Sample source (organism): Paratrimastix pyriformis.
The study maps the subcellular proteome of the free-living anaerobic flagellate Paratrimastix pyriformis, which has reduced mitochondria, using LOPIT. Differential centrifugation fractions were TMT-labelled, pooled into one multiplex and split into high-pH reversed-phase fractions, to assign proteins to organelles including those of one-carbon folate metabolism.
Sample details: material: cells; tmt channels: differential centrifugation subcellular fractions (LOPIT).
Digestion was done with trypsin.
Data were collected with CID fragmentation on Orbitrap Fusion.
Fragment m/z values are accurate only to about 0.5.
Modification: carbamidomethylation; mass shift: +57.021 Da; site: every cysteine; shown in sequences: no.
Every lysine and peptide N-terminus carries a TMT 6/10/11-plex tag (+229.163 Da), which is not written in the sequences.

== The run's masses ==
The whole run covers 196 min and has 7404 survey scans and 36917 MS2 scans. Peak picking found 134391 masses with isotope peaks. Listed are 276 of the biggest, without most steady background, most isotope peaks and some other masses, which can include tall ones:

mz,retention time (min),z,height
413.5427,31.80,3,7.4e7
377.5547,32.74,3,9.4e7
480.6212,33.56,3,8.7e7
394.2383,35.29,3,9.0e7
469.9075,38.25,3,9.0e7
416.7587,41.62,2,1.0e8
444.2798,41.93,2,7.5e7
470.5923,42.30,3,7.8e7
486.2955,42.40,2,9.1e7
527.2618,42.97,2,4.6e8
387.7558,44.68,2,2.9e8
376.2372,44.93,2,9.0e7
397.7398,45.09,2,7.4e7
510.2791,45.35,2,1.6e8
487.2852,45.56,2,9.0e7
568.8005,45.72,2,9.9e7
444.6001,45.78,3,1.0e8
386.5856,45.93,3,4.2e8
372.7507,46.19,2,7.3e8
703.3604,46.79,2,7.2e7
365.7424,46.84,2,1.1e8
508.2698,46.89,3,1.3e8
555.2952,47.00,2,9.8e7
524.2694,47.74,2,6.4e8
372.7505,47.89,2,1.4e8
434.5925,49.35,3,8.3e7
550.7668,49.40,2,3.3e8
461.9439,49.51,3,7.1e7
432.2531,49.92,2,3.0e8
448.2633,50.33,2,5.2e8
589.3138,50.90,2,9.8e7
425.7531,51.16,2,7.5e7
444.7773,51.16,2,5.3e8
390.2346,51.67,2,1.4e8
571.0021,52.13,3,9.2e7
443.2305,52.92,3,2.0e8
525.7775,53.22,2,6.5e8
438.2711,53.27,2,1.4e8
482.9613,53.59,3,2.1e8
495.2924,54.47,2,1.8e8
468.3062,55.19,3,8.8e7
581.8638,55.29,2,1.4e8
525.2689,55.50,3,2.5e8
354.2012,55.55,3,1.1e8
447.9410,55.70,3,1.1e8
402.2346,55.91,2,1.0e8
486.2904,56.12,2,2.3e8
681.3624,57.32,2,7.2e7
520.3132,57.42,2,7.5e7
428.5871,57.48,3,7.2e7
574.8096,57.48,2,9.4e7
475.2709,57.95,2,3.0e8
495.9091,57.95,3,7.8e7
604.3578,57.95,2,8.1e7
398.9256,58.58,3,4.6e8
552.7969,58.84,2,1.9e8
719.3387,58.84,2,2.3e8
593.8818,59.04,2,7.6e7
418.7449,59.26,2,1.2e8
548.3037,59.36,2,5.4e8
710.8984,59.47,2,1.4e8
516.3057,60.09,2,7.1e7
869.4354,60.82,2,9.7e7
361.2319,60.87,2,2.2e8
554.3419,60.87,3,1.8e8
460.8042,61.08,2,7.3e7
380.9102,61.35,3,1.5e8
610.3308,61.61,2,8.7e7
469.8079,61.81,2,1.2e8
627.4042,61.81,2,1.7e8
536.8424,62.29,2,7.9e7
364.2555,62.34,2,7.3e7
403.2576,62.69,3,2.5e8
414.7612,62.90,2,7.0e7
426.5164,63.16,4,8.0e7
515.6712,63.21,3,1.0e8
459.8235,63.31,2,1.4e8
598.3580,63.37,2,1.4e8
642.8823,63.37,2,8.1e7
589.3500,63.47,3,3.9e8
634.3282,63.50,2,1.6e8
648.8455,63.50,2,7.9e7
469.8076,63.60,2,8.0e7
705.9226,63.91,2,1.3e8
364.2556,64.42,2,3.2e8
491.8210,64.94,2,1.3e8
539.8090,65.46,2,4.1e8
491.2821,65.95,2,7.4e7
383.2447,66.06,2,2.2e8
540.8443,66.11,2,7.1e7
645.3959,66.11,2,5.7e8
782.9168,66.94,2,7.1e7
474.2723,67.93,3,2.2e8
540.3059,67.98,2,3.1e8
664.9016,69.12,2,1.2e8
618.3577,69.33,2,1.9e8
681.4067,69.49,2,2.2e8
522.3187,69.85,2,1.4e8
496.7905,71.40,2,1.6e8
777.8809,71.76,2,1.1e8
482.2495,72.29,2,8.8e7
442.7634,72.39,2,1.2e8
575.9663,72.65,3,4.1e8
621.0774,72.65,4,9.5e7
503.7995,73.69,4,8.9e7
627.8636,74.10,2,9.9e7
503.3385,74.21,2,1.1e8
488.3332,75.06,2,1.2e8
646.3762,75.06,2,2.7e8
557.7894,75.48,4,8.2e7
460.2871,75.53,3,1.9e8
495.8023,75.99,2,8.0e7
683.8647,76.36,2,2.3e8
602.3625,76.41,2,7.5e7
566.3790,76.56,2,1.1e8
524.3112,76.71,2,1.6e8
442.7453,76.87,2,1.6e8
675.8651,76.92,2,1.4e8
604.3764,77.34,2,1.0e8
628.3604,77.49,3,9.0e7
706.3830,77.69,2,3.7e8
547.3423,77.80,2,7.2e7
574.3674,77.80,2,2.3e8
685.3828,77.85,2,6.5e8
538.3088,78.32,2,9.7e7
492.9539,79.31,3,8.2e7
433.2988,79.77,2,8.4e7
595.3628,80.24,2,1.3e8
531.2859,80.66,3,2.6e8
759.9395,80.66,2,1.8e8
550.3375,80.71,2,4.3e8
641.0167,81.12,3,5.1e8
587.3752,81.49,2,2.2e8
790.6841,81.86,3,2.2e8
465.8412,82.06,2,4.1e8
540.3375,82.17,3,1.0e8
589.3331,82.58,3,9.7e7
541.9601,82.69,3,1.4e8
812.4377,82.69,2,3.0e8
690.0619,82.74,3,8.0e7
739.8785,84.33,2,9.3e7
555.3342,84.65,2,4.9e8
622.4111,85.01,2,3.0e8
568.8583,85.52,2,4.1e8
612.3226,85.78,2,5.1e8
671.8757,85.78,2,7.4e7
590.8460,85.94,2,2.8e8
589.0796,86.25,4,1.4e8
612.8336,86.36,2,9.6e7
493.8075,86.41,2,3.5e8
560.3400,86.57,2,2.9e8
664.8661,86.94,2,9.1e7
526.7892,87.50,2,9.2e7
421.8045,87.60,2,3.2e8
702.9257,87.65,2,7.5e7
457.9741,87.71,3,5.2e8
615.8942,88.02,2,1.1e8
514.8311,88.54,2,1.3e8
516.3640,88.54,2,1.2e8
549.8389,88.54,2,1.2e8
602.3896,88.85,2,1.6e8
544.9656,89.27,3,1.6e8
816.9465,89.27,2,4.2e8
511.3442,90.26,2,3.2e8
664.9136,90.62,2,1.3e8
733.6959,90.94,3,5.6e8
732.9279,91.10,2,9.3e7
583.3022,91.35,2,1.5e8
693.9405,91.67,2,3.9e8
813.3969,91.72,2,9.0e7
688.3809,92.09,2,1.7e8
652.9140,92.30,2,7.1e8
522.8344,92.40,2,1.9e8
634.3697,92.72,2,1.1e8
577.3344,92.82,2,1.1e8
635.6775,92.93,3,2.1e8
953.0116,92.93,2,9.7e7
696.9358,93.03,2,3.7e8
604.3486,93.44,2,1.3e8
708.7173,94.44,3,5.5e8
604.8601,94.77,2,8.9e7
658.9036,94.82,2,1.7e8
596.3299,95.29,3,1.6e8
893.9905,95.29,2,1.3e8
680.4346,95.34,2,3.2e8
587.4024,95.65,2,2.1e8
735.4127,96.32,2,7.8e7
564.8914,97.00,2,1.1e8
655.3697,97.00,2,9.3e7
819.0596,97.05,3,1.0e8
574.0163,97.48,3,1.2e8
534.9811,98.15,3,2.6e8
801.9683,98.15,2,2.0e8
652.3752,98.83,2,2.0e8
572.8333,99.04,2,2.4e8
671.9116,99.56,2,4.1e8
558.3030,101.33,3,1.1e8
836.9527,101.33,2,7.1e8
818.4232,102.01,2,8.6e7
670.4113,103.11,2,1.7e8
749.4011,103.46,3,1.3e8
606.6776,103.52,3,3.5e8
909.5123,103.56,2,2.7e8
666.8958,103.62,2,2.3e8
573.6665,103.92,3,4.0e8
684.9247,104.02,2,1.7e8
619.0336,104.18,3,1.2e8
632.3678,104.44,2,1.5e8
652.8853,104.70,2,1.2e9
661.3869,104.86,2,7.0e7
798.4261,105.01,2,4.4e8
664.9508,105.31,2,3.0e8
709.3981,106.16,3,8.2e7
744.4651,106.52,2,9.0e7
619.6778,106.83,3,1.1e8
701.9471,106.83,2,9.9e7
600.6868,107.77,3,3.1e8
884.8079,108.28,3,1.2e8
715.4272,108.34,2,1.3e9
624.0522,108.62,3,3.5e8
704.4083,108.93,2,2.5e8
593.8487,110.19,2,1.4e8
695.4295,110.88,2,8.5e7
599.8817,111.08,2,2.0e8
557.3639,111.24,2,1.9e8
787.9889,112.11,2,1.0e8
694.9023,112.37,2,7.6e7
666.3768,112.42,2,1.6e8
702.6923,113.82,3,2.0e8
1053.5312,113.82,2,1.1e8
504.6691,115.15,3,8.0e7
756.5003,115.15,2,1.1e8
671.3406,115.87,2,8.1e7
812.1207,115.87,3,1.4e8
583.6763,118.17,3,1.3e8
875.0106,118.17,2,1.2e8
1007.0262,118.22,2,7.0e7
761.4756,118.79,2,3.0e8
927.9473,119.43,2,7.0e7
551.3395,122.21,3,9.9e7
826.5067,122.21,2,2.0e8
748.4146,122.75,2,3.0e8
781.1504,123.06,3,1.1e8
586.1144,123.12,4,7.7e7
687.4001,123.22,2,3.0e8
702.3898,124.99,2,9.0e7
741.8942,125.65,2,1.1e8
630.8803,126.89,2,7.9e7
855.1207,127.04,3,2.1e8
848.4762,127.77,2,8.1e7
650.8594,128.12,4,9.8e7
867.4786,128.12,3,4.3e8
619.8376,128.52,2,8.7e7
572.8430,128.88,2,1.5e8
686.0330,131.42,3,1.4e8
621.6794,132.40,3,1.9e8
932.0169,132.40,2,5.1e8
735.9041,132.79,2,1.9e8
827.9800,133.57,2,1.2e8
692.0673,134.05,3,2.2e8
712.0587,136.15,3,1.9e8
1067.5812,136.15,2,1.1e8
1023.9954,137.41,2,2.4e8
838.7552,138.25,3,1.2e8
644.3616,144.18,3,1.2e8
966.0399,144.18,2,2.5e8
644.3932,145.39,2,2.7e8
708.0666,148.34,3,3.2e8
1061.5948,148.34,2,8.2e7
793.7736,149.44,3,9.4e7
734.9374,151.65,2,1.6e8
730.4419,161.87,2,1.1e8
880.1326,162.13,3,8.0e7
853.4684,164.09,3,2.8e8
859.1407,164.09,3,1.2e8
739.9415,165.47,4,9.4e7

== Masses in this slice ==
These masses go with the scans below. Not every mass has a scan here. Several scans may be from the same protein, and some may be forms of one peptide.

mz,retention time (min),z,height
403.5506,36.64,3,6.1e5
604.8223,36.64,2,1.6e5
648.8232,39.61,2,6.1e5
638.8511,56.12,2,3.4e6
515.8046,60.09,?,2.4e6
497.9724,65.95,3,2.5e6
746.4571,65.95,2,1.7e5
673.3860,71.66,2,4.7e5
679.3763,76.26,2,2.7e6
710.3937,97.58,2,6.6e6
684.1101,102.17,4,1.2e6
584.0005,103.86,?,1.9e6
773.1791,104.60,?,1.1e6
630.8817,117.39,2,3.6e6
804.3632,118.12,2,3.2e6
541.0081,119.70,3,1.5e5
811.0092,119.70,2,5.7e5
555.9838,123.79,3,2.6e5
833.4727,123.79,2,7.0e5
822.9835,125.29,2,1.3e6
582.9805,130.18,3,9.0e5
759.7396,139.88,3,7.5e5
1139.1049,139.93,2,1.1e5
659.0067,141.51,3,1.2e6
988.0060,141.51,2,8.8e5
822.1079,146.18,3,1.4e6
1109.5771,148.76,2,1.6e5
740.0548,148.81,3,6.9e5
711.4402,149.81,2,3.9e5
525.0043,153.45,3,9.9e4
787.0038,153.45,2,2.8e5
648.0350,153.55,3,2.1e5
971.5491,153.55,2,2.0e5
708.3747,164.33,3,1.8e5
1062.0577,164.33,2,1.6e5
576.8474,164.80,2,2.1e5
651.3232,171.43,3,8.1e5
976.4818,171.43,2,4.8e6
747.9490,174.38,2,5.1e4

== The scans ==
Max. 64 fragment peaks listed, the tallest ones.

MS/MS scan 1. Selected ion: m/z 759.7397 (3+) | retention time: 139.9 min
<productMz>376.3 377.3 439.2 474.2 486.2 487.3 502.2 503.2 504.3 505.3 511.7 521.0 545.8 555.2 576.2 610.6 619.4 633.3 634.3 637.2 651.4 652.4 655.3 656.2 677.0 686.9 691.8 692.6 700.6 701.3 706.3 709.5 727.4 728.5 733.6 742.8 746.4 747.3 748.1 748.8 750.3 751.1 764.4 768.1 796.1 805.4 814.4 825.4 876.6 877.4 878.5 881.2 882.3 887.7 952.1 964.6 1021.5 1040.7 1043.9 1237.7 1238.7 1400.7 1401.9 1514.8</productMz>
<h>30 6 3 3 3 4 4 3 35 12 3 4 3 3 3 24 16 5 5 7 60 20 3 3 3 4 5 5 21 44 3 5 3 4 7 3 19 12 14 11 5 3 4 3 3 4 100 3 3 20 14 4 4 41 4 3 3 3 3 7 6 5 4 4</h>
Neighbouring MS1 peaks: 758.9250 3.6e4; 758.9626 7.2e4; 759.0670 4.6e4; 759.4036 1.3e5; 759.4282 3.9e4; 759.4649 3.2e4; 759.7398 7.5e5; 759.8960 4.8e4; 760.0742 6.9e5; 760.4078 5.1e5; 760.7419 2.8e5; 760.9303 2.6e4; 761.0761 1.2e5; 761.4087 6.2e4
Assigned peaks: {"b14^2+": 814.4, "y3": 651.4, "b15^2+": 887.7, "y2": 504.3, "y1": 376.3, "b11-H2O^2+": 610.6, "b12^2+ or y10^2+": 700.6, "y3 13C": 652.4, "b7": 877.4, "b6": 746.4, "b11^2+": 619.4, "b7 13C": 878.5, "y2 13C": 505.3, "b6 13C": 747.3, "b11": 1237.7, "y1 13C": 377.3, "y2-NH3": 487.3, "b6-H2O": 728.5, "y4": 764.4, "b9": 1021.5, "b4": 576.2, "b8": 964.6, "y6": 1040.7, "b10-H2O^2+": 545.8}
Interpretation: AGSMGIMSGSEYLIFQK
Reliability: almost certain

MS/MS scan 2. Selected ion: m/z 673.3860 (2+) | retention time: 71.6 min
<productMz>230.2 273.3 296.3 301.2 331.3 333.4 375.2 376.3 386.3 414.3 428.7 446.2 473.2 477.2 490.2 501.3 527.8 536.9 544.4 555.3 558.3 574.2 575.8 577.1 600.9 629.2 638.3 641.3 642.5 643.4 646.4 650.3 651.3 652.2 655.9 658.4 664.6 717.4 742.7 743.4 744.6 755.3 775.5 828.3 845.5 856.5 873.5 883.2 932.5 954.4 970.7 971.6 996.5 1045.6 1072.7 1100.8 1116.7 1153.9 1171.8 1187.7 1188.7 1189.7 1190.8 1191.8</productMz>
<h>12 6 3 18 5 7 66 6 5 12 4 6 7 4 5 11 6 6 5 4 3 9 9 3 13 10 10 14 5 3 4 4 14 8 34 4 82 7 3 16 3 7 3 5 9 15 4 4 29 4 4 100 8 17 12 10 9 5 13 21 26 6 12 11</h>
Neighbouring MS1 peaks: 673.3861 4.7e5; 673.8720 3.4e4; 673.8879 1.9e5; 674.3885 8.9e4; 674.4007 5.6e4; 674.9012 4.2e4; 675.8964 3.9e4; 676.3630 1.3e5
Assigned peaks: {"b9": 971.6, "precursor-H2O^2+": 664.6, "y3": 375.2, "b1": 301.2, "y11": 1045.6, "b11": 1171.8, "y9-H2O^2+": 414.3, "b3": 501.3, "b10": 1100.8, "y9": 845.5, "y7": 717.4, "y3 13C": 376.3, "a1": 273.3, "a4": 544.4, "y6": 646.4}
Interpretation: AVTAGASALEAR
Reliability: less likely
Not ruled out: RDHHVPTVR, less likely

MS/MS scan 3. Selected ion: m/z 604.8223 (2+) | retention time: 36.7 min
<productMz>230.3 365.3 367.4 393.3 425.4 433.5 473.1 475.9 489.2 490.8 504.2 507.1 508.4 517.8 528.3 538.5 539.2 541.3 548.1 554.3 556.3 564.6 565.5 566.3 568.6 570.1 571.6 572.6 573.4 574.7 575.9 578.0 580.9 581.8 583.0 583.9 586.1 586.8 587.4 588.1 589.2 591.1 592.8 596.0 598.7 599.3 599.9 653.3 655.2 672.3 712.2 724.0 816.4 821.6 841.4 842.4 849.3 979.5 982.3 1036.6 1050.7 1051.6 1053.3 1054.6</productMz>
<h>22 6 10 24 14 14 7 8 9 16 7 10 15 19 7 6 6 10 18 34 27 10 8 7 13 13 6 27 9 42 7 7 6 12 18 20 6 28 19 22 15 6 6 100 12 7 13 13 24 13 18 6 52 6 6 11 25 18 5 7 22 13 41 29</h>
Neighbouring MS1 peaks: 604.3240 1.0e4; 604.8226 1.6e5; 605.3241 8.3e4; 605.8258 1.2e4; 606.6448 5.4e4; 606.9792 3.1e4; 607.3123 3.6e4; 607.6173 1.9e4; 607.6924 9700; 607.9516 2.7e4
Assigned peaks: {"precursor-H2O^2+": 596.0, "y7": 816.4, "y5": 554.3, "b2": 556.3, "b5": 849.3, "b1": 393.3, "b3": 655.2, "b4": 712.2, "b5^2+": 425.4, "y6": 653.3, "a2": 528.3, "b2-NH3": 539.2, "a1": 365.3}
Interpretation: YYVGHQGR
Reliability: almost certain

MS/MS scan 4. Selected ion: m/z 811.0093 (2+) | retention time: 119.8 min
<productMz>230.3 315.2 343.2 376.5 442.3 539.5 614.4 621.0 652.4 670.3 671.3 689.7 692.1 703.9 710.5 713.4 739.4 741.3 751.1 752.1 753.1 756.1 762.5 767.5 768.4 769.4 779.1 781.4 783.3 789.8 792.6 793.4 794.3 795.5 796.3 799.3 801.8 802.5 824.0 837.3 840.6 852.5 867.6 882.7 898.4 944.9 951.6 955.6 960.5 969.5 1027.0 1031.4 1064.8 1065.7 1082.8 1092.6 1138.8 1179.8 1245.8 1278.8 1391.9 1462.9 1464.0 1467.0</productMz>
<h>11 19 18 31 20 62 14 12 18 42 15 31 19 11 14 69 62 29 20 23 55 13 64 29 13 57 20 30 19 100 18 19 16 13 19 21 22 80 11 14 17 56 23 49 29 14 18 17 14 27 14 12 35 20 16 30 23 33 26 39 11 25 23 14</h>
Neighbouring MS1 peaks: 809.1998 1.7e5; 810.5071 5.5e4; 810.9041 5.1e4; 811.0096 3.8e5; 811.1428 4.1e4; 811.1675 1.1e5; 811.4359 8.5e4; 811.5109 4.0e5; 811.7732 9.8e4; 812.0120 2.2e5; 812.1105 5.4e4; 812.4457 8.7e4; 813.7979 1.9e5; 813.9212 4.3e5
Assigned peaks: {"y4": 739.4, "y2": 539.5, "b5": 769.4, "y5": 852.5, "b6": 882.7, "b4": 670.3, "y9": 1278.8, "b8-H2O": 1064.8, "y8": 1179.8, "y1": 376.5, "b7": 969.5, "b9": 1245.8, "precursor-H2O^2+": 801.8, "b2": 442.3, "a1": 315.2, "y6 or b7-H2O": 951.6, "b1": 343.2, "y3 or b4-H2O": 652.4, "b8": 1082.8, "b4 13C": 671.3}
Interpretation: IVNNVISIYK
Reliability: almost certain

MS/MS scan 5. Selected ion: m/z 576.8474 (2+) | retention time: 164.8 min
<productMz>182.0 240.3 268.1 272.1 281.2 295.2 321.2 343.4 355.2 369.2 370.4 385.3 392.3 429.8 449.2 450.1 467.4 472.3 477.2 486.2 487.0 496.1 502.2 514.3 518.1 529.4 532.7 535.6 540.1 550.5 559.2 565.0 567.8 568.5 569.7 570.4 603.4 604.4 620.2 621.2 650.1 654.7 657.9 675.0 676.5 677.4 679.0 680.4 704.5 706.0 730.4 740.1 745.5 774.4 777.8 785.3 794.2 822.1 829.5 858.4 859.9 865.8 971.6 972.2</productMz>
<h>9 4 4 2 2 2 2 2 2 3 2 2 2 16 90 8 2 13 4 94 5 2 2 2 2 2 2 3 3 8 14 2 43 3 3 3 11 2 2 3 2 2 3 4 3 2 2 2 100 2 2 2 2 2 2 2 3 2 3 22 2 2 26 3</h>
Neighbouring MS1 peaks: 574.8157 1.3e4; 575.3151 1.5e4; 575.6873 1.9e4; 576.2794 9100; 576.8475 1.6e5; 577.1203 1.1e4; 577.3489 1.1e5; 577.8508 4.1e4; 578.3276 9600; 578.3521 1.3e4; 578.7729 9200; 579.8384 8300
Assigned peaks: {"b4": 704.5, "y4": 449.2, "precursor-H2O^2+": 567.8, "b7": 971.6, "b6": 858.4, "b3": 603.4, "y1": 182.0, "y4 13C": 450.1, "a4": 676.5, "b3 13C": 604.4}
Interpretation: LLFTPGLY
Reliability: highly likely

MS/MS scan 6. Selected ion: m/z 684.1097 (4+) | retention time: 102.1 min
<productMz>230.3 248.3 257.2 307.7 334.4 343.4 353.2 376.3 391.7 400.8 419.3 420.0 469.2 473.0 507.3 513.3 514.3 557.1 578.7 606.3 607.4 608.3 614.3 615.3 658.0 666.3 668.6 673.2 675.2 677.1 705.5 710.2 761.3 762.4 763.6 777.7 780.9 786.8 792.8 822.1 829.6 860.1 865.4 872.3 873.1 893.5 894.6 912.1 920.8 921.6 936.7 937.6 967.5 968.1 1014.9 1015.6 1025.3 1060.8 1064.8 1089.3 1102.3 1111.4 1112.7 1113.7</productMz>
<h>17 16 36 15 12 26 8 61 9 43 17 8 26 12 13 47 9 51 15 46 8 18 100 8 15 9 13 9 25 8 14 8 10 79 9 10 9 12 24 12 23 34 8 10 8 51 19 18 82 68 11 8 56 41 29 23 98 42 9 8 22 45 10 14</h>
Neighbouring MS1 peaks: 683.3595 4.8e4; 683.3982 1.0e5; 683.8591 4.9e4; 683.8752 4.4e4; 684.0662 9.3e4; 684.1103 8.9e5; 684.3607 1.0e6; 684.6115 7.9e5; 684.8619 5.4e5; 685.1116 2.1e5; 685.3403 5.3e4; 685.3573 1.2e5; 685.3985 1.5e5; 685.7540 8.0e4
Assigned peaks: -
Interpretation: unknown

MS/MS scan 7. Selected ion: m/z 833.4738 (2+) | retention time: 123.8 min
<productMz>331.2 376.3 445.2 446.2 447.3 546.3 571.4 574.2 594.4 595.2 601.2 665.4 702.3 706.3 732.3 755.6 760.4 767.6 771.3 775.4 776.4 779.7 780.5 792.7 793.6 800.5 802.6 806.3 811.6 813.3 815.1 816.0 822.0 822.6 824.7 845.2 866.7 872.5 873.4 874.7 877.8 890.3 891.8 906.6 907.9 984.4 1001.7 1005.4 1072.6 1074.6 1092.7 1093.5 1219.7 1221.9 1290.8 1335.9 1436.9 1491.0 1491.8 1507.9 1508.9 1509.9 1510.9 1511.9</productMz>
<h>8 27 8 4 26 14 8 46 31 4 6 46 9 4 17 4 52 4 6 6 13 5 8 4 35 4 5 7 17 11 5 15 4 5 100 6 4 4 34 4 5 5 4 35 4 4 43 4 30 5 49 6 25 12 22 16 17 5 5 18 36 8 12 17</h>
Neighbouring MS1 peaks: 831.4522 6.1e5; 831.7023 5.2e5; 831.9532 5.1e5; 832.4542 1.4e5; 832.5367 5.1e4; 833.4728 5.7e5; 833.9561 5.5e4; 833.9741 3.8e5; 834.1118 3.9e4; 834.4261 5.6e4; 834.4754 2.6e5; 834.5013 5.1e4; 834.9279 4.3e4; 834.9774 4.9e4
Assigned peaks: {"precursor-H2O^2+": 824.7, "b4": 760.4, "y7": 1092.7, "y4": 665.4, "b3": 574.2, "b6": 1001.7, "y5": 793.6, "y6": 906.6, "b5": 873.4, "y3": 594.4, "b7": 1072.6, "y1": 376.3, "y2": 447.3, "b8": 1219.7, "b9": 1290.8, "a4": 732.3, "y9": 1335.9, "a3": 546.3, "y5-NH3": 776.4, "y8": 1221.9, "b1": 331.2, "b2": 445.2, "y7-H2O": 1074.6, "y3 13C": 595.2, "b6-NH3": 984.4}
Interpretation: TNEWLQAFAK
Reliability: almost certain

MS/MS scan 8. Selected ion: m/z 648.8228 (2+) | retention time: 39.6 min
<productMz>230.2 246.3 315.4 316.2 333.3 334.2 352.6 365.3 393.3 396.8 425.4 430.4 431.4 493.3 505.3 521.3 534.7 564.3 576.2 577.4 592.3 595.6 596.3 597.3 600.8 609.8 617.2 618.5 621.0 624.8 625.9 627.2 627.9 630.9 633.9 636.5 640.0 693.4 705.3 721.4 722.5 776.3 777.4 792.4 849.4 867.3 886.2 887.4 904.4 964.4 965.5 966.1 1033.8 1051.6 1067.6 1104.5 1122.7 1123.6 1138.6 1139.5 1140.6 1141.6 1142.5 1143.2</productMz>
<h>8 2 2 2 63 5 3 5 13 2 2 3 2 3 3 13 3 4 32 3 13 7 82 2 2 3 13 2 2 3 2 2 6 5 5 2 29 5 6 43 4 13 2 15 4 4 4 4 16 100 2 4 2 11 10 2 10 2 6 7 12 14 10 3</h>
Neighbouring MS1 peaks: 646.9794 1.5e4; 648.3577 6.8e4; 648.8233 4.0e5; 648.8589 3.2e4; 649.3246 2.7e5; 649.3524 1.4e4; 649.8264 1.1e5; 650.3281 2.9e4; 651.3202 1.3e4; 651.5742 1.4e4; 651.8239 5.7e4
Assigned peaks: {"b7": 964.4, "y3": 333.3, "b4": 721.4, "y6": 576.2, "precursor-H2O^2+": 640.0, "y9": 904.4, "b5": 792.4, "b3": 592.3, "b1": 393.3, "y8": 776.3, "b2": 521.3, "b8": 1051.6, "b9": 1122.7, "y7": 705.3, "a4": 693.4, "a1": 365.3, "b6": 849.4, "y9-NH3": 887.4, "a3": 564.3, "b4 13C": 722.5, "a2": 493.3, "y6 13C": 577.4, "y5": 505.3, "y8 13C": 777.4, "b9-H2O": 1104.5, "b9 13C": 1123.6, "b7 13C": 965.5}
Interpretation: YQAEAGDSAR
Reliability: almost certain

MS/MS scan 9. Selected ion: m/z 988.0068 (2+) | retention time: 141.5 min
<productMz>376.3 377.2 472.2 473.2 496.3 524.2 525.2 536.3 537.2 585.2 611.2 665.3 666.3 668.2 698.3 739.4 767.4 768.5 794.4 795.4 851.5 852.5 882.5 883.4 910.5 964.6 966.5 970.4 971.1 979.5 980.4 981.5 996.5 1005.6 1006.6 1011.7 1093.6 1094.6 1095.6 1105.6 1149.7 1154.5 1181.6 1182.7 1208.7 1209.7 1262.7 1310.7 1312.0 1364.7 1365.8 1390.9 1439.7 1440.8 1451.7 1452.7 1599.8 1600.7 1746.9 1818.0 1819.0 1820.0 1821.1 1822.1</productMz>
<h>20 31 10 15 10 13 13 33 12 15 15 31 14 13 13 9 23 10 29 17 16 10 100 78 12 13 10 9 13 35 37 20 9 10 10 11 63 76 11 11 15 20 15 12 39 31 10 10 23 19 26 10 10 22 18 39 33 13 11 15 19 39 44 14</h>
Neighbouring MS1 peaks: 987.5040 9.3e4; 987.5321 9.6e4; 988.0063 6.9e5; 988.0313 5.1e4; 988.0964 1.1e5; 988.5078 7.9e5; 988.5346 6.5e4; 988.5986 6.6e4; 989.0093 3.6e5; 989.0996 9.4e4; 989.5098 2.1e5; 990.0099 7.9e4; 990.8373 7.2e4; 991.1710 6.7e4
Assigned peaks: {"b6": 882.5, "y6": 1093.6, "y7": 1208.7, "y5": 980.4, "precursor-H2O^2+": 979.5, "y2": 536.3, "b11": 1599.8, "b1": 377.2, "y3": 665.3, "y7 13C": 1209.7, "y4": 794.4, "b5": 767.4, "y1": 376.3, "y5 13C": 981.5, "y9": 1364.7, "y10": 1451.7, "y4 13C": 795.4, "b3": 611.2, "b8": 1181.6, "y3 13C": 666.3, "b2": 524.2, "b4": 668.2, "b11 13C": 1600.7, "b8 13C": 1182.7, "y2 13C": 537.2, "b5 13C": 768.5, "a2": 496.3, "b9": 1310.7, "b10": 1439.7, "a5": 739.4}
Interpretation: FFSGVDIWEECK
Reliability: almost certain

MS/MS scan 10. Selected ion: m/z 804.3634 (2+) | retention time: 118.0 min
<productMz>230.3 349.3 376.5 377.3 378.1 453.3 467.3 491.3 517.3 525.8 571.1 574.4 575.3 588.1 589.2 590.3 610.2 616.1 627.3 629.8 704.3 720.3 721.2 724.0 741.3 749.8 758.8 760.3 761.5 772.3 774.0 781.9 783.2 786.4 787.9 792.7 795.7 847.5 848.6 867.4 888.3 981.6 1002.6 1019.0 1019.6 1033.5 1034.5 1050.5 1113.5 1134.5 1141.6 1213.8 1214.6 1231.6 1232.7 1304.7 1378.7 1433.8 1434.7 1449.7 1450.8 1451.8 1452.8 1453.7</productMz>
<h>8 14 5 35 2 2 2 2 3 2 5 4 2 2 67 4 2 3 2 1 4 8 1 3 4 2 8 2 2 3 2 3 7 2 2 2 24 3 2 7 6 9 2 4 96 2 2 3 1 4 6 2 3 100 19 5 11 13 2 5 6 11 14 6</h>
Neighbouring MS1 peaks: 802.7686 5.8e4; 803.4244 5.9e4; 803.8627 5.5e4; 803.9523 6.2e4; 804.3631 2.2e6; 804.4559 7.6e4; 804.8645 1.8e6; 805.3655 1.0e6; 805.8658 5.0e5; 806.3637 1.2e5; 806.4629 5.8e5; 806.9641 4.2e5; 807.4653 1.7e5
Assigned peaks: {"y9": 1231.6, "y7": 1019.6, "b3": 589.2, "b1": 377.3, "precursor-H2O^2+": 795.7, "y9 13C": 1232.7, "a1": 349.3, "b9": 1433.8, "b6": 981.6, "b4": 720.3, "b5": 867.4, "b7": 1141.6, "y6": 888.3, "b8": 1304.7, "y8": 1134.5, "b3 13C": 590.3, "y5": 741.3, "y9-NH3": 1214.6, "y7-NH3": 1002.6, "y3": 467.3, "y4": 627.3, "b1 13C": 378.1, "b9 13C": 1434.7, "b4 13C": 721.2}
Interpretation: FPDMFNCYER
Reliability: almost certain

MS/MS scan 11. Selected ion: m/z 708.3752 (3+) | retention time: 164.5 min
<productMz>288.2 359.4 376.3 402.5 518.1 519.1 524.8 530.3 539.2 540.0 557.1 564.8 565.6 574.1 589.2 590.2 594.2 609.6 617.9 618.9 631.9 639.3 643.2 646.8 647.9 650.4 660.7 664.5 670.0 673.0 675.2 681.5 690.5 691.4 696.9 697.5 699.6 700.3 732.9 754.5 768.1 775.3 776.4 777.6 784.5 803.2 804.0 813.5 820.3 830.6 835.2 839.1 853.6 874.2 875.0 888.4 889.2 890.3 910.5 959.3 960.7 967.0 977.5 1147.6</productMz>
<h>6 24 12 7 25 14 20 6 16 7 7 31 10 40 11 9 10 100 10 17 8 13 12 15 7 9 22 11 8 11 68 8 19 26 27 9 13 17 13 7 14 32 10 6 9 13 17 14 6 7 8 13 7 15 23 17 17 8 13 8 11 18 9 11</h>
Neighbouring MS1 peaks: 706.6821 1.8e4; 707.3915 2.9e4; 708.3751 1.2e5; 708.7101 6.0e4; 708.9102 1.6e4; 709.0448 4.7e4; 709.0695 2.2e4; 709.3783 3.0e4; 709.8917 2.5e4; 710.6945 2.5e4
Assigned peaks: {"b9-H2O^2+": 609.6, "b10^2+": 675.2, "y11^2+ or b8-H2O^2+": 574.1, "y7": 775.3, "y4": 518.1, "b1": 359.4, "y8": 888.4, "b4": 700.3, "b5": 813.5, "b12^2+": 768.1, "y11": 1147.6, "y5": 589.2, "y7 13C": 776.4, "y9": 959.3}
Interpretation: ELLDLYTSAIDAADLDR
Reliability: almost certain

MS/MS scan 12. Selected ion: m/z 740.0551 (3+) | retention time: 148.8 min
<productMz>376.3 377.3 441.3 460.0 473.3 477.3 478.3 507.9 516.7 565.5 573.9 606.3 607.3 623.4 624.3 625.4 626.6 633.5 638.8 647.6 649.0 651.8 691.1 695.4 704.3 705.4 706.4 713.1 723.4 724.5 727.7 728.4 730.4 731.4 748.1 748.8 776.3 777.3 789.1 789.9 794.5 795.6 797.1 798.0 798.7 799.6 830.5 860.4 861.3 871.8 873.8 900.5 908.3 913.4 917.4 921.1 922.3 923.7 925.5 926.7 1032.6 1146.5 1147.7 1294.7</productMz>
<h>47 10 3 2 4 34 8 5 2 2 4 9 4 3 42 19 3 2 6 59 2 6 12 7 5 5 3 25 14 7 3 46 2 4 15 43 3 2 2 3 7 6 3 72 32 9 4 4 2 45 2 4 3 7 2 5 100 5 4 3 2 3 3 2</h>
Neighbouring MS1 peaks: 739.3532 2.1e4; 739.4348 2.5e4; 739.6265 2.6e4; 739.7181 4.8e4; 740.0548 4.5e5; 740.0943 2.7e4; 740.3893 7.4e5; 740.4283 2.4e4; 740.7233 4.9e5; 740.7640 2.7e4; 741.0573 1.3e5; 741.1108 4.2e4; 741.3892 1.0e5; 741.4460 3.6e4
Assigned peaks: {"b15^2+": 922.3, "b13^2+": 798.0, "b10^2+": 647.6, "y1": 376.3, "b14^2+": 871.8, "b12^2+": 748.8, "y3": 624.3, "y2": 477.3, "b11^2+": 713.1, "y3 13C": 625.4, "y4": 723.4, "y1 13C": 377.3, "y3-H2O": 606.3, "y2 13C": 478.3, "y5": 794.5, "y4 13C": 724.5, "b9^2+": 573.9, "b6": 860.4, "b5": 731.4, "y6": 925.5, "b9": 1146.5, "b8": 1032.6, "b8^2+": 516.7, "b6 13C": 861.3}
Interpretation: LADDSETANFMAVFTK
Reliability: almost certain

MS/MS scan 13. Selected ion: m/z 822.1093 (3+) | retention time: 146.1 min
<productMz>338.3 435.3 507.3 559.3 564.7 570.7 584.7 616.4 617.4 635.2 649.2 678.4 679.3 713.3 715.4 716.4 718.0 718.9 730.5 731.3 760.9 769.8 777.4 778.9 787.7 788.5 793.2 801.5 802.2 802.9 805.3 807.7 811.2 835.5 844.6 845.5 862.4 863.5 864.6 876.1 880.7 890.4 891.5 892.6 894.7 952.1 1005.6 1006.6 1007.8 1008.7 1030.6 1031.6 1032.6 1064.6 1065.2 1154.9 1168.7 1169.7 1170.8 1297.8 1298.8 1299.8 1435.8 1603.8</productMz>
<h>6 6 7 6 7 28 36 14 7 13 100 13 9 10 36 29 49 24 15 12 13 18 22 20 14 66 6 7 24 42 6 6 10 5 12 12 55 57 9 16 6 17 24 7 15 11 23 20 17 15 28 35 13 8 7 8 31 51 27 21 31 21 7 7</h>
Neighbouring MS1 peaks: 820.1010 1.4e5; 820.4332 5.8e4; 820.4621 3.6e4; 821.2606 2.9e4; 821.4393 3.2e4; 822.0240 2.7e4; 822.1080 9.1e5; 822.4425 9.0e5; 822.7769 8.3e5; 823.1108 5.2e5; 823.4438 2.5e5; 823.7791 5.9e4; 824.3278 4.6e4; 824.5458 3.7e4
Assigned peaks: {"y10^2+ or b10^2+": 649.2, "b6": 862.4, "y11^2+": 718.0, "b5": 715.4, "y9^2+ or b9^2+": 584.7, "y9": 1168.7, "b8": 1030.6, "y13^2+": 802.2, "y8": 1005.6, "y6": 777.4, "y10": 1297.8, "b12-H2O^2+": 778.9, "y7": 890.4, "b11^2+": 730.5, "b12^2+": 787.7, "b4": 616.4, "y5": 678.4, "b13^2+": 844.6, "b4 13C": 617.4, "y2": 338.3, "b3": 559.3, "b13-H2O^2+": 835.5}
Interpretation: DTIGVFPAHEYDIVNLLYR
Reliability: almost certain

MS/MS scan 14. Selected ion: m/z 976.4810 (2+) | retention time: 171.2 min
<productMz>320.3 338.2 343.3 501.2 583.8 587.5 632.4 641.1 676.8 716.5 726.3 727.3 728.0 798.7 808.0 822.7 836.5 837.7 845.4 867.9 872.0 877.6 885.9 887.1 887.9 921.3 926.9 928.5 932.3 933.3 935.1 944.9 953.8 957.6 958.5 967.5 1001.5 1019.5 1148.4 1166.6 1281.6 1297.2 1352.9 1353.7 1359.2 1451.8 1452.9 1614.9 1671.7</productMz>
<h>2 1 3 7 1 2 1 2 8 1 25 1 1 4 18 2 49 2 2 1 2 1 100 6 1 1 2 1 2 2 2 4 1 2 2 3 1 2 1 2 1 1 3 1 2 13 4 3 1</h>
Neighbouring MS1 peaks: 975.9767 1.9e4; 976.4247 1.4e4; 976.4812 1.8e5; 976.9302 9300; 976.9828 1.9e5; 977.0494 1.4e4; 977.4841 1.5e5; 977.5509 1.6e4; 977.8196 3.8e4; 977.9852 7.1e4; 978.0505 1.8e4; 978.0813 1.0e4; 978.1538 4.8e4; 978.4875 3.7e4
Assigned peaks: {"b11": 1451.8, "y4": 501.2, "b11 13C": 1452.9, "precursor-H2O^2+": 967.5, "b10": 1352.9, "b1": 343.3, "b12": 1614.9, "b5": 845.4, "y8": 933.3, "b7": 1019.5, "b3": 587.5, "b8": 1166.6, "y3-H2O": 320.3, "y3": 338.2, "b10 13C": 1353.7, "b9": 1281.6}
Interpretation: LPFEESSFDAVYGVY
Reliability: highly likely

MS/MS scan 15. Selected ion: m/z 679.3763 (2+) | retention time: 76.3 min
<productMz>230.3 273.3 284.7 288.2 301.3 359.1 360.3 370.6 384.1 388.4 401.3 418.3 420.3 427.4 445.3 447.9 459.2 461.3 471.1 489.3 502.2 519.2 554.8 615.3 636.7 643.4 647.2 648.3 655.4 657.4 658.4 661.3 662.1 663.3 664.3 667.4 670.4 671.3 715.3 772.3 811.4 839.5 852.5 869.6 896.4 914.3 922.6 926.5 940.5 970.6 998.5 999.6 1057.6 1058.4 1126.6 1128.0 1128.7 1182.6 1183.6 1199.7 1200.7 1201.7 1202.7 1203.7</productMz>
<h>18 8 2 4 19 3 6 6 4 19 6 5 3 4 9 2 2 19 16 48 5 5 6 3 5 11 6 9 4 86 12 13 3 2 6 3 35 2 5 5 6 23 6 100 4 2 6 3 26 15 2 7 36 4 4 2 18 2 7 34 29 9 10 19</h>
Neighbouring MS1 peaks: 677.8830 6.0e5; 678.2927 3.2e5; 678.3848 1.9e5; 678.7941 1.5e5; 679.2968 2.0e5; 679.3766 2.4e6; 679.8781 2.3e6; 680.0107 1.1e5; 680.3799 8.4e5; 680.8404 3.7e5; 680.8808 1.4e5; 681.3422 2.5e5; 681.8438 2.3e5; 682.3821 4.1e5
Assigned peaks: {"y8": 869.6, "b3": 489.3, "y10": 1057.6, "precursor-H2O^2+": 670.4, "b8": 940.5, "b7": 839.5, "b2": 388.4, "a3": 461.3, "b1": 301.3, "y9": 970.6, "b5": 643.4, "a1": 273.3, "b10": 1183.6, "y8-NH3": 852.5, "a2": 360.3, "y3-NH3": 401.3, "b8-H2O": 922.6, "y4": 519.2, "y3": 418.3, "y4-NH3": 502.2, "y10 13C": 1058.4, "b9": 1126.6}
Interpretation: ASTPGPVTWGR
Reliability: almost certain

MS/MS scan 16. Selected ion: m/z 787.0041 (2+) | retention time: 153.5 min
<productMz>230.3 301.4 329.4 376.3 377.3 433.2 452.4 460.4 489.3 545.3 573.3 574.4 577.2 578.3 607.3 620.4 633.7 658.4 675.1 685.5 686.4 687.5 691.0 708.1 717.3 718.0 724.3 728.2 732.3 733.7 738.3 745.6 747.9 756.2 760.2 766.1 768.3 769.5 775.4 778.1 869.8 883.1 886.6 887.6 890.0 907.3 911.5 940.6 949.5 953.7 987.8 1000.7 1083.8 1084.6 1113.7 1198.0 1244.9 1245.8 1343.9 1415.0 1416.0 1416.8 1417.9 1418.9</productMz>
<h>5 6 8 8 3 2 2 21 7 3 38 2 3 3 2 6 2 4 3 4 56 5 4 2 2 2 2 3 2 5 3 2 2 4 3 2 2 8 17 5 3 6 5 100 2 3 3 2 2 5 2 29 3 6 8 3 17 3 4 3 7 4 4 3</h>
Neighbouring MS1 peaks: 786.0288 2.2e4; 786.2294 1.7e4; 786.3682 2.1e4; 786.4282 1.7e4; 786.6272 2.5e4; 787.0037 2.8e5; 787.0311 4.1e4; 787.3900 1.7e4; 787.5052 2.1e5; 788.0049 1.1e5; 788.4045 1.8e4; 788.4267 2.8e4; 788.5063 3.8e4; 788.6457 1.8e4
Assigned peaks: {"y6": 887.6, "b4": 686.4, "b3": 573.3, "y7": 1000.7, "b2": 460.4, "y9": 1244.9, "y1": 376.3, "y8": 1113.7, "b1": 329.4, "y2": 489.3, "a1": 301.4, "y3": 620.4, "b8": 1084.6, "b4 13C": 687.5, "precursor-H2O^2+": 778.1, "b7": 953.7, "a4": 658.4, "a3": 545.3, "y9 13C": 1245.8, "y1 13C": 377.3, "b3 13C": 574.4}
Interpretation: VMILPGLMLK
Reliability: almost certain

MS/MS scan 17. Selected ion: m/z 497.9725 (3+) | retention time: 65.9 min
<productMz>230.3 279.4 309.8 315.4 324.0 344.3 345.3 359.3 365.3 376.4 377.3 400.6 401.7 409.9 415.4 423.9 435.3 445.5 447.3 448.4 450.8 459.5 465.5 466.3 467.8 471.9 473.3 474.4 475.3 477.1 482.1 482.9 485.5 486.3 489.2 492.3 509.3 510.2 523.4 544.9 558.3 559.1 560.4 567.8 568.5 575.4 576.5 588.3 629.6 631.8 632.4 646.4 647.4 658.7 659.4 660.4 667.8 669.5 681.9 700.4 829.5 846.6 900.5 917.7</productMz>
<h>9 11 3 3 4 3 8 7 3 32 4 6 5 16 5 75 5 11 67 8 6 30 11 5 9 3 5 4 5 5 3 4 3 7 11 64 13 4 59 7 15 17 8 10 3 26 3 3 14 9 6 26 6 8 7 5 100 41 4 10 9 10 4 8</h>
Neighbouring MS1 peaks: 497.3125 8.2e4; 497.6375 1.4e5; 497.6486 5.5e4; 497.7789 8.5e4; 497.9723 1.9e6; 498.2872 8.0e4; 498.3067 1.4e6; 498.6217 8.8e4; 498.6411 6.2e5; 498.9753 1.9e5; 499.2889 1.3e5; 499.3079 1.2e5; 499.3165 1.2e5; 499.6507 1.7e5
Assigned peaks: {"y6^2+ or b5^2+": 423.9, "y2": 447.3, "precursor-H2O^3+": 492.3, "b7^2+": 523.4, "y1": 376.4, "b6^2+": 459.5, "y3": 575.4, "y4 or b3": 646.4, "b8^2+": 559.1, "y3-NH3": 558.3, "b5 or y6": 846.6, "y6-NH3 or b5-NH3": 829.5, "y2 13C": 448.4, "b6": 917.7, "y1 13C": 377.3, "y3 13C": 576.5}
Interpretation: RLFAEAQAK
Reliability: almost certain

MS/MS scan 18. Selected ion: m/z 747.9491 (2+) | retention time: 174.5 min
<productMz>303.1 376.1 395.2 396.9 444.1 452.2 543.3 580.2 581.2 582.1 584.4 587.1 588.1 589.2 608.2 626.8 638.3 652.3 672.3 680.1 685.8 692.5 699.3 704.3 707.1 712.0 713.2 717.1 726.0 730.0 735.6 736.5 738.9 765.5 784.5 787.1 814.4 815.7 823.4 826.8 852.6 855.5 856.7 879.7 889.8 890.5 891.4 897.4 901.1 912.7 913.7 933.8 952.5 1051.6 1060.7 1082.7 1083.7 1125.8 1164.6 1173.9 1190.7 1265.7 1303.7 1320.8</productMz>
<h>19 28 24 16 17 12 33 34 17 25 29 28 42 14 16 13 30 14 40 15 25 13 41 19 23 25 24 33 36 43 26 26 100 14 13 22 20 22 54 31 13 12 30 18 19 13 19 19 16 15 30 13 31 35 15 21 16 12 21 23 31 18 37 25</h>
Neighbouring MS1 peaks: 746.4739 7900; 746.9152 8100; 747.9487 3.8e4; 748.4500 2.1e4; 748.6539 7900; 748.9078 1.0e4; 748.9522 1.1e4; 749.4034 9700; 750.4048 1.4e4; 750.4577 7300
Assigned peaks: {"precursor-H2O^2+": 738.9, "y7": 823.4, "b4": 672.3, "y9": 1051.6, "b3": 543.3, "y8": 952.5, "b7": 913.7, "b10": 1320.8, "y10": 1164.6, "a1": 303.1, "b2": 444.1, "b8": 1060.7}
Interpretation: TLVEALGFLFR
Reliability: almost certain

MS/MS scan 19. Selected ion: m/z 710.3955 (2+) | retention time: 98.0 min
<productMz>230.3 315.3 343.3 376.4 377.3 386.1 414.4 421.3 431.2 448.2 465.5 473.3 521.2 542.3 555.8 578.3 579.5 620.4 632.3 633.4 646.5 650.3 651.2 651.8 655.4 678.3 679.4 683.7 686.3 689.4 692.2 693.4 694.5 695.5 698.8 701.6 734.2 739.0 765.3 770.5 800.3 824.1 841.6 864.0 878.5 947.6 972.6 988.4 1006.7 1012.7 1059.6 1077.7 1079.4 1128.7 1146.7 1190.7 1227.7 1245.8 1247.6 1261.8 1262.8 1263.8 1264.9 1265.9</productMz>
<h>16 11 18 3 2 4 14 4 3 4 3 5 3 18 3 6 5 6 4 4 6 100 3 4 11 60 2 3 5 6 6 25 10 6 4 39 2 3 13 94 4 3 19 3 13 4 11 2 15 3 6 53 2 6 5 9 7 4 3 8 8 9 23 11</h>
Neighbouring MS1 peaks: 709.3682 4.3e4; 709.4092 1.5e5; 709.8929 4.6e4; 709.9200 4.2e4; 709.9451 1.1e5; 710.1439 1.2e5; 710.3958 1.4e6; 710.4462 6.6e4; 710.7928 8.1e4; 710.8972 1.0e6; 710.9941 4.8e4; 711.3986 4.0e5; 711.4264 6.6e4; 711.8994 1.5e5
Assigned peaks: {"y6": 650.3, "b5": 770.5, "y10": 1077.7, "precursor-H2O^2+": 701.6, "b6": 841.6, "b1": 343.3, "b3": 542.3, "y9": 1006.7, "b2": 414.4, "y8": 878.5, "y7": 765.3, "a1": 315.3, "b4": 655.4, "b7": 972.6, "b10-H2O": 1227.7, "b9-H2O": 1128.7, "b9": 1146.7, "y6-H2O": 632.3, "b10": 1245.8, "y4": 448.2, "y6 13C": 651.2, "y9-H2O": 988.4}
Interpretation: IAQLDAMSSVR
Reliability: almost certain

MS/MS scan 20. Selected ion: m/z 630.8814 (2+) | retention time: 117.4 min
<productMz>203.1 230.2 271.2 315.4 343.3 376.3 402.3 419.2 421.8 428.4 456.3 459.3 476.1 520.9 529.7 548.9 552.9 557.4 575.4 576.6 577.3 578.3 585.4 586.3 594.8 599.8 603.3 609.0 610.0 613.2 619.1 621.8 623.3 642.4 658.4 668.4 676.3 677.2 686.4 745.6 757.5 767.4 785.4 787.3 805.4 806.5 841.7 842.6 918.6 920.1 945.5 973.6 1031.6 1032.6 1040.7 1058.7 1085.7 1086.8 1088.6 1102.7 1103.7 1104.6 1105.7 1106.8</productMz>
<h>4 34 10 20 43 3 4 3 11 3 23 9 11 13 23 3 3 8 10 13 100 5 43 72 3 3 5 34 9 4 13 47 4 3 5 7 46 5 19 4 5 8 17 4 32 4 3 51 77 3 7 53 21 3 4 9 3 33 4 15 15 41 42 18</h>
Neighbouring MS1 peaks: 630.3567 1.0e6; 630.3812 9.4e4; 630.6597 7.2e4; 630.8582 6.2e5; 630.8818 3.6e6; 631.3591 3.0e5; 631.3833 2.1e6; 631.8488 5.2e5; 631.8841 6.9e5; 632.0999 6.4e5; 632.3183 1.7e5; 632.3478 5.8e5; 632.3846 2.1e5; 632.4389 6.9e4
Assigned peaks: {"y8": 918.6, "b7": 973.6, "b6": 842.6, "precursor-H2O^2+": 621.8, "y6": 676.3, "b1": 343.3, "b3": 585.4, "b8": 1086.8, "y7": 805.4, "b2": 456.3, "a1": 315.4, "b4": 686.4, "b5": 785.4, "y4": 476.1, "y2-NH3": 271.2, "y5": 575.4, "y4-NH3": 459.3, "b5-H2O": 767.4, "a3": 557.4, "b4-H2O": 668.4, "a7": 945.5, "a5": 757.5, "y6 13C": 677.2, "y3-NH3": 402.3, "y7 13C": 806.5, "a2": 428.4, "y3": 419.2}
Interpretation: LLETVGMIR
Reliability: almost certain

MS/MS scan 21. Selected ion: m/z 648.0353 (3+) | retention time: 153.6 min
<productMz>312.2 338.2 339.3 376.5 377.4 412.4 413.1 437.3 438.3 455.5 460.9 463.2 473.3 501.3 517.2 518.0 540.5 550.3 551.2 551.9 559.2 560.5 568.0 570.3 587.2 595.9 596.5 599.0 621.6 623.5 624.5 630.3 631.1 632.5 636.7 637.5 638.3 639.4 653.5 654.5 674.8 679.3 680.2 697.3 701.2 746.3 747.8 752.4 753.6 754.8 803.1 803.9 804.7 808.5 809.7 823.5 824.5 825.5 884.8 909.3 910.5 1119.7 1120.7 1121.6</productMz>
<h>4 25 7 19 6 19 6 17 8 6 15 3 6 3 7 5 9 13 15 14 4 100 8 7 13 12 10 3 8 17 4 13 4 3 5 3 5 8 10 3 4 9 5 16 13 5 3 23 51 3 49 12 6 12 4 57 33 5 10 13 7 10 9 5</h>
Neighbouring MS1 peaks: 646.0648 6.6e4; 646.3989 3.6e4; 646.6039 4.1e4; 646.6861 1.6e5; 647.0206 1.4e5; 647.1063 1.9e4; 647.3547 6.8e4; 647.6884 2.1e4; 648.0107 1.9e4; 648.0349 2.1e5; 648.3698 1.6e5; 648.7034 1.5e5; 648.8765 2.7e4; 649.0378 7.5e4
Assigned peaks: {"y9^2+": 560.5, "b5": 823.5, "b11^2+": 753.6, "b12^2+": 803.1, "b5 13C": 824.5, "y2": 338.2, "b4": 752.4, "b5^2+": 412.4, "b9-H2O^2+": 623.5, "y3": 437.3, "b10^2+": 697.3, "b6^2+": 460.9, "y7": 909.3, "y4": 550.3, "y10^2+": 595.9, "y6": 808.5, "b13^2+": 884.8, "y9": 1119.7, "b3": 653.5, "y5": 679.3, "b8^2+": 568.0, "y7 13C": 910.5, "y7^2+": 455.5, "y5 13C": 680.2, "b9^2+": 632.5, "b3 13C": 654.5}
Interpretation: FYIVAPLTEEIVYR
Reliability: almost certain

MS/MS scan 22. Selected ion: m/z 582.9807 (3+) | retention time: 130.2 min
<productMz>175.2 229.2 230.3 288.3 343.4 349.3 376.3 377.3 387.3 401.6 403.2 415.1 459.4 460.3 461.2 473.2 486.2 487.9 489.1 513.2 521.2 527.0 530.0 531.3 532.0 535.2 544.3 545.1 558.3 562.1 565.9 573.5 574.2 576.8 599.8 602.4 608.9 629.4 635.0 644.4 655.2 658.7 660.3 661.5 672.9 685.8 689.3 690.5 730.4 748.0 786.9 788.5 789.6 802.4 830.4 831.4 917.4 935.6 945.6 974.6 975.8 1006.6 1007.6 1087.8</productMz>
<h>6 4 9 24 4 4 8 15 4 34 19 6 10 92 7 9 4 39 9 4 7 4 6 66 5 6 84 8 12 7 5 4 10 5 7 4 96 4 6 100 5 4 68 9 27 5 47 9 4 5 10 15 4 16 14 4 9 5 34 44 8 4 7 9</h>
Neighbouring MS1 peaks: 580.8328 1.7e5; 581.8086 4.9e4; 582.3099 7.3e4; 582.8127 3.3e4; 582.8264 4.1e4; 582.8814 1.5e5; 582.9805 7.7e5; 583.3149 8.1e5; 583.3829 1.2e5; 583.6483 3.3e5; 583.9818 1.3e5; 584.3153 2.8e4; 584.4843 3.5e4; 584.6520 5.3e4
Assigned peaks: {"b10^2+": 644.4, "b9^2+": 608.9, "y4": 460.3, "b8^2+": 544.3, "y6": 660.3, "y5": 531.3, "b4": 689.3, "b7": 974.6, "b7^2+": 487.9, "y9": 945.6, "b11^2+": 672.9, "y2": 288.3, "y3": 403.2, "b5": 802.4, "y8": 830.4, "b3": 558.3, "b13^2+": 786.9, "b6^2+": 459.4, "y9^2+": 473.2, "y6 13C": 661.5, "b6": 917.4, "b7 13C": 975.8, "b9-H2O^2+": 599.8, "y4 13C": 461.2, "y1": 175.2, "y5-H2O": 513.2, "b12^2+": 730.4, "b1": 343.4, "y7^2+": 387.3, "y8 13C": 831.4}
Interpretation: ITNMIDGLEAGDIR
Reliability: almost certain

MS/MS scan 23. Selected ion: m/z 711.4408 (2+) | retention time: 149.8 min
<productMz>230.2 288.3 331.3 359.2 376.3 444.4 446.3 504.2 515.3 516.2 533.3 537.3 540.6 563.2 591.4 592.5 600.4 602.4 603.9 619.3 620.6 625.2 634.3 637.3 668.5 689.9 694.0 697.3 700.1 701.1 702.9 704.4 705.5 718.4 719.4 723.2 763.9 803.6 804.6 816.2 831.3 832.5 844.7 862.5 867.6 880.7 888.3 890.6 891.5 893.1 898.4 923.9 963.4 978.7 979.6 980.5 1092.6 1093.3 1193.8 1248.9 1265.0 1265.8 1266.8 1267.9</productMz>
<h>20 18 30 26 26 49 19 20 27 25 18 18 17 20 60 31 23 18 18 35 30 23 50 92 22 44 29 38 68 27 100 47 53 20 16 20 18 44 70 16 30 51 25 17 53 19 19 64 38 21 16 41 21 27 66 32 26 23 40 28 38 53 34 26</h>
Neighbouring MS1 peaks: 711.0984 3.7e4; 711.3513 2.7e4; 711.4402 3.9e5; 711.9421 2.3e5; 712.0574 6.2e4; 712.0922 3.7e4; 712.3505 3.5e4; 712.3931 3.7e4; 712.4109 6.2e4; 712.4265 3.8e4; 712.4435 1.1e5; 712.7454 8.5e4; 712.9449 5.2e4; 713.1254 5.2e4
Assigned peaks: {"b6": 890.6, "b3": 591.4, "b2": 444.4, "b4": 704.4, "b5": 803.6, "b6 13C": 891.5, "y5": 619.3, "b1": 331.3, "y4-NH3": 515.3, "y8": 978.7, "y6": 718.4, "y2": 288.3}
Interpretation: TLFLVSPFLR
Reliability: almost certain

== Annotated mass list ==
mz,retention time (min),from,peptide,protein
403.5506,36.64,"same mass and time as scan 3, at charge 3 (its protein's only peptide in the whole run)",YYVGHQGR,Mago nashi-like protein (A0ABQ8UQ87) (rests on one peptide)
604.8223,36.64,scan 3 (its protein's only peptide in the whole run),YYVGHQGR,Mago nashi-like protein (A0ABQ8UQ87) (rests on one peptide)
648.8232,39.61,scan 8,YQAEAGDSAR,RBR-type E3 ubiquitin transferase (A0ABQ8V0M3)
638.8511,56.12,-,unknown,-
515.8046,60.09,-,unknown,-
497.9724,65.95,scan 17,RLFAEAQAK,Sterol 4-C-methyltransferase strm-1 (A0ABQ8UBX8)
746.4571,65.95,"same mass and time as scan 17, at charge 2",RLFAEAQAK,Sterol 4-C-methyltransferase strm-1 (A0ABQ8UBX8)
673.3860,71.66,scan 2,AVTAGASALEAR (only a guess),-
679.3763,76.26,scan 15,ASTPGPVTWGR,Uncharacterized protein (A0ABQ8UAJ0)
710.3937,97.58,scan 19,IAQLDAMSSVR,non-specific serine/threonine protein kinase (A0ABQ8U336)
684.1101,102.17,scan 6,unknown,-
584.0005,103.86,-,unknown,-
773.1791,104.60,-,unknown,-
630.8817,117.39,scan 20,LLETVGMIR,purine-nucleoside phosphorylase (A0ABQ8UQF9)
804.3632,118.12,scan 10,FPDMFNCYER,purine-nucleoside phosphorylase (A0ABQ8UQF9)
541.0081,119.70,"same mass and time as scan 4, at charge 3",IVNNVISIYK,Sterol 4-C-methyltransferase strm-1 (A0ABQ8UBX8)
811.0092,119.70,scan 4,IVNNVISIYK,Sterol 4-C-methyltransferase strm-1 (A0ABQ8UBX8)
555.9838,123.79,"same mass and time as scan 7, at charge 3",TNEWLQAFAK,non-specific serine/threonine protein kinase (A0ABQ8U336)
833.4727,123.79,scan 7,TNEWLQAFAK,non-specific serine/threonine protein kinase (A0ABQ8U336)
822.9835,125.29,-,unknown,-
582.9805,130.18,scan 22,ITNMIDGLEAGDIR,RBR-type E3 ubiquitin transferase (A0ABQ8V0M3)
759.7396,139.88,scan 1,AGSMGIMSGSEYLIFQK,Sterol 4-C-methyltransferase strm-1 (A0ABQ8UBX8)
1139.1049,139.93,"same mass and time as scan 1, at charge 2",AGSMGIMSGSEYLIFQK,Sterol 4-C-methyltransferase strm-1 (A0ABQ8UBX8)
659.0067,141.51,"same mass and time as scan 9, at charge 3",FFSGVDIWEECK,RBR-type E3 ubiquitin transferase (A0ABQ8V0M3)
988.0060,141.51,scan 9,FFSGVDIWEECK,RBR-type E3 ubiquitin transferase (A0ABQ8V0M3)
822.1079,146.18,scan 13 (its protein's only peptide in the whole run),DTIGVFPAHEYDIVNLLYR,CubicO group peptidase (A0ABQ8UTU1) (rests on one peptide)
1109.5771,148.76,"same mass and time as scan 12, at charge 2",LADDSETANFMAVFTK,RBR-type E3 ubiquitin transferase (A0ABQ8V0M3)
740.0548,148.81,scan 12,LADDSETANFMAVFTK,RBR-type E3 ubiquitin transferase (A0ABQ8V0M3)
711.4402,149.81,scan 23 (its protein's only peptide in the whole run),TLFLVSPFLR,Phosphoglycerate-bisphosphoglycerate mutase (A0ABQ8UUZ8) (rests on one peptide)
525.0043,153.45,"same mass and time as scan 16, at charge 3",VMILPGLMLK,non-specific serine/threonine protein kinase (A0ABQ8U336)
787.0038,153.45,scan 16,VMILPGLMLK,non-specific serine/threonine protein kinase (A0ABQ8U336)
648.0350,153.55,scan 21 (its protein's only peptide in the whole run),FYIVAPLTEEIVYR,intramembrane prenyl-peptidase Rce1 (A0ABQ8UR61) (rests on one peptide)
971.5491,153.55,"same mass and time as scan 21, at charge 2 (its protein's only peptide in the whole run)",FYIVAPLTEEIVYR,intramembrane prenyl-peptidase Rce1 (A0ABQ8UR61) (rests on one peptide)
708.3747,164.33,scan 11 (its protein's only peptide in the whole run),ELLDLYTSAIDAADLDR,18S rRNA aminocarboxypropyltransferase (A0ABQ8UEX8) (rests on one peptide)
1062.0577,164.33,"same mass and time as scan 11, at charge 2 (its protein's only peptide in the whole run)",ELLDLYTSAIDAADLDR,18S rRNA aminocarboxypropyltransferase (A0ABQ8UEX8) (rests on one peptide)
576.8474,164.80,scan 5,LLFTPGLY,Uncharacterized protein (A0ABQ8UAJ0)
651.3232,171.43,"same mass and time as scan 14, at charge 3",LPFEESSFDAVYGVY,Sterol 4-C-methyltransferase strm-1 (A0ABQ8UBX8)
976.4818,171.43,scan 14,LPFEESSFDAVYGVY,Sterol 4-C-methyltransferase strm-1 (A0ABQ8UBX8)
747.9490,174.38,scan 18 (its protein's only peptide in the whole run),TLVEALGFLFR,General transcription factor IIH subunit 4 (A0ABQ8UTI2) (rests on one peptide)

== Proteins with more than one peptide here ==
- Scans 1, 4, 14 and 17: 4 peptides of Sterol 4-C-methyltransferase strm-1 (PAPYR_9081, A0ABQ8UBX8). These scans cover residues 49-57, 177-191 and 326-352 of its 359 residues.
- Scans 5 and 15: 2 peptides of Uncharacterized protein (PAPYR_8494, A0ABQ8UAJ0). These scans cover residues 135-142 and 232-242 of its 496 residues.
- Scans 7, 16 and 19: 3 peptides of non-specific serine/threonine protein kinase (PAPYR_11773, A0ABQ8U336). These scans cover residues 374-384, 875-884 and 903-912 of its 984 residues.
- Scans 8, 9, 12 and 22: 4 peptides of RBR-type E3 ubiquitin transferase (PAPYR_625, A0ABQ8V0M3). These scans cover residues 149-160, 323-338, 383-392 and 518-531 of its 589 residues.
- Scans 10 and 20: 2 peptides of purine-nucleoside phosphorylase (PAPYR_1959, A0ABQ8UQF9). These scans cover residues 23-31 and 170-179 of its 344 residues.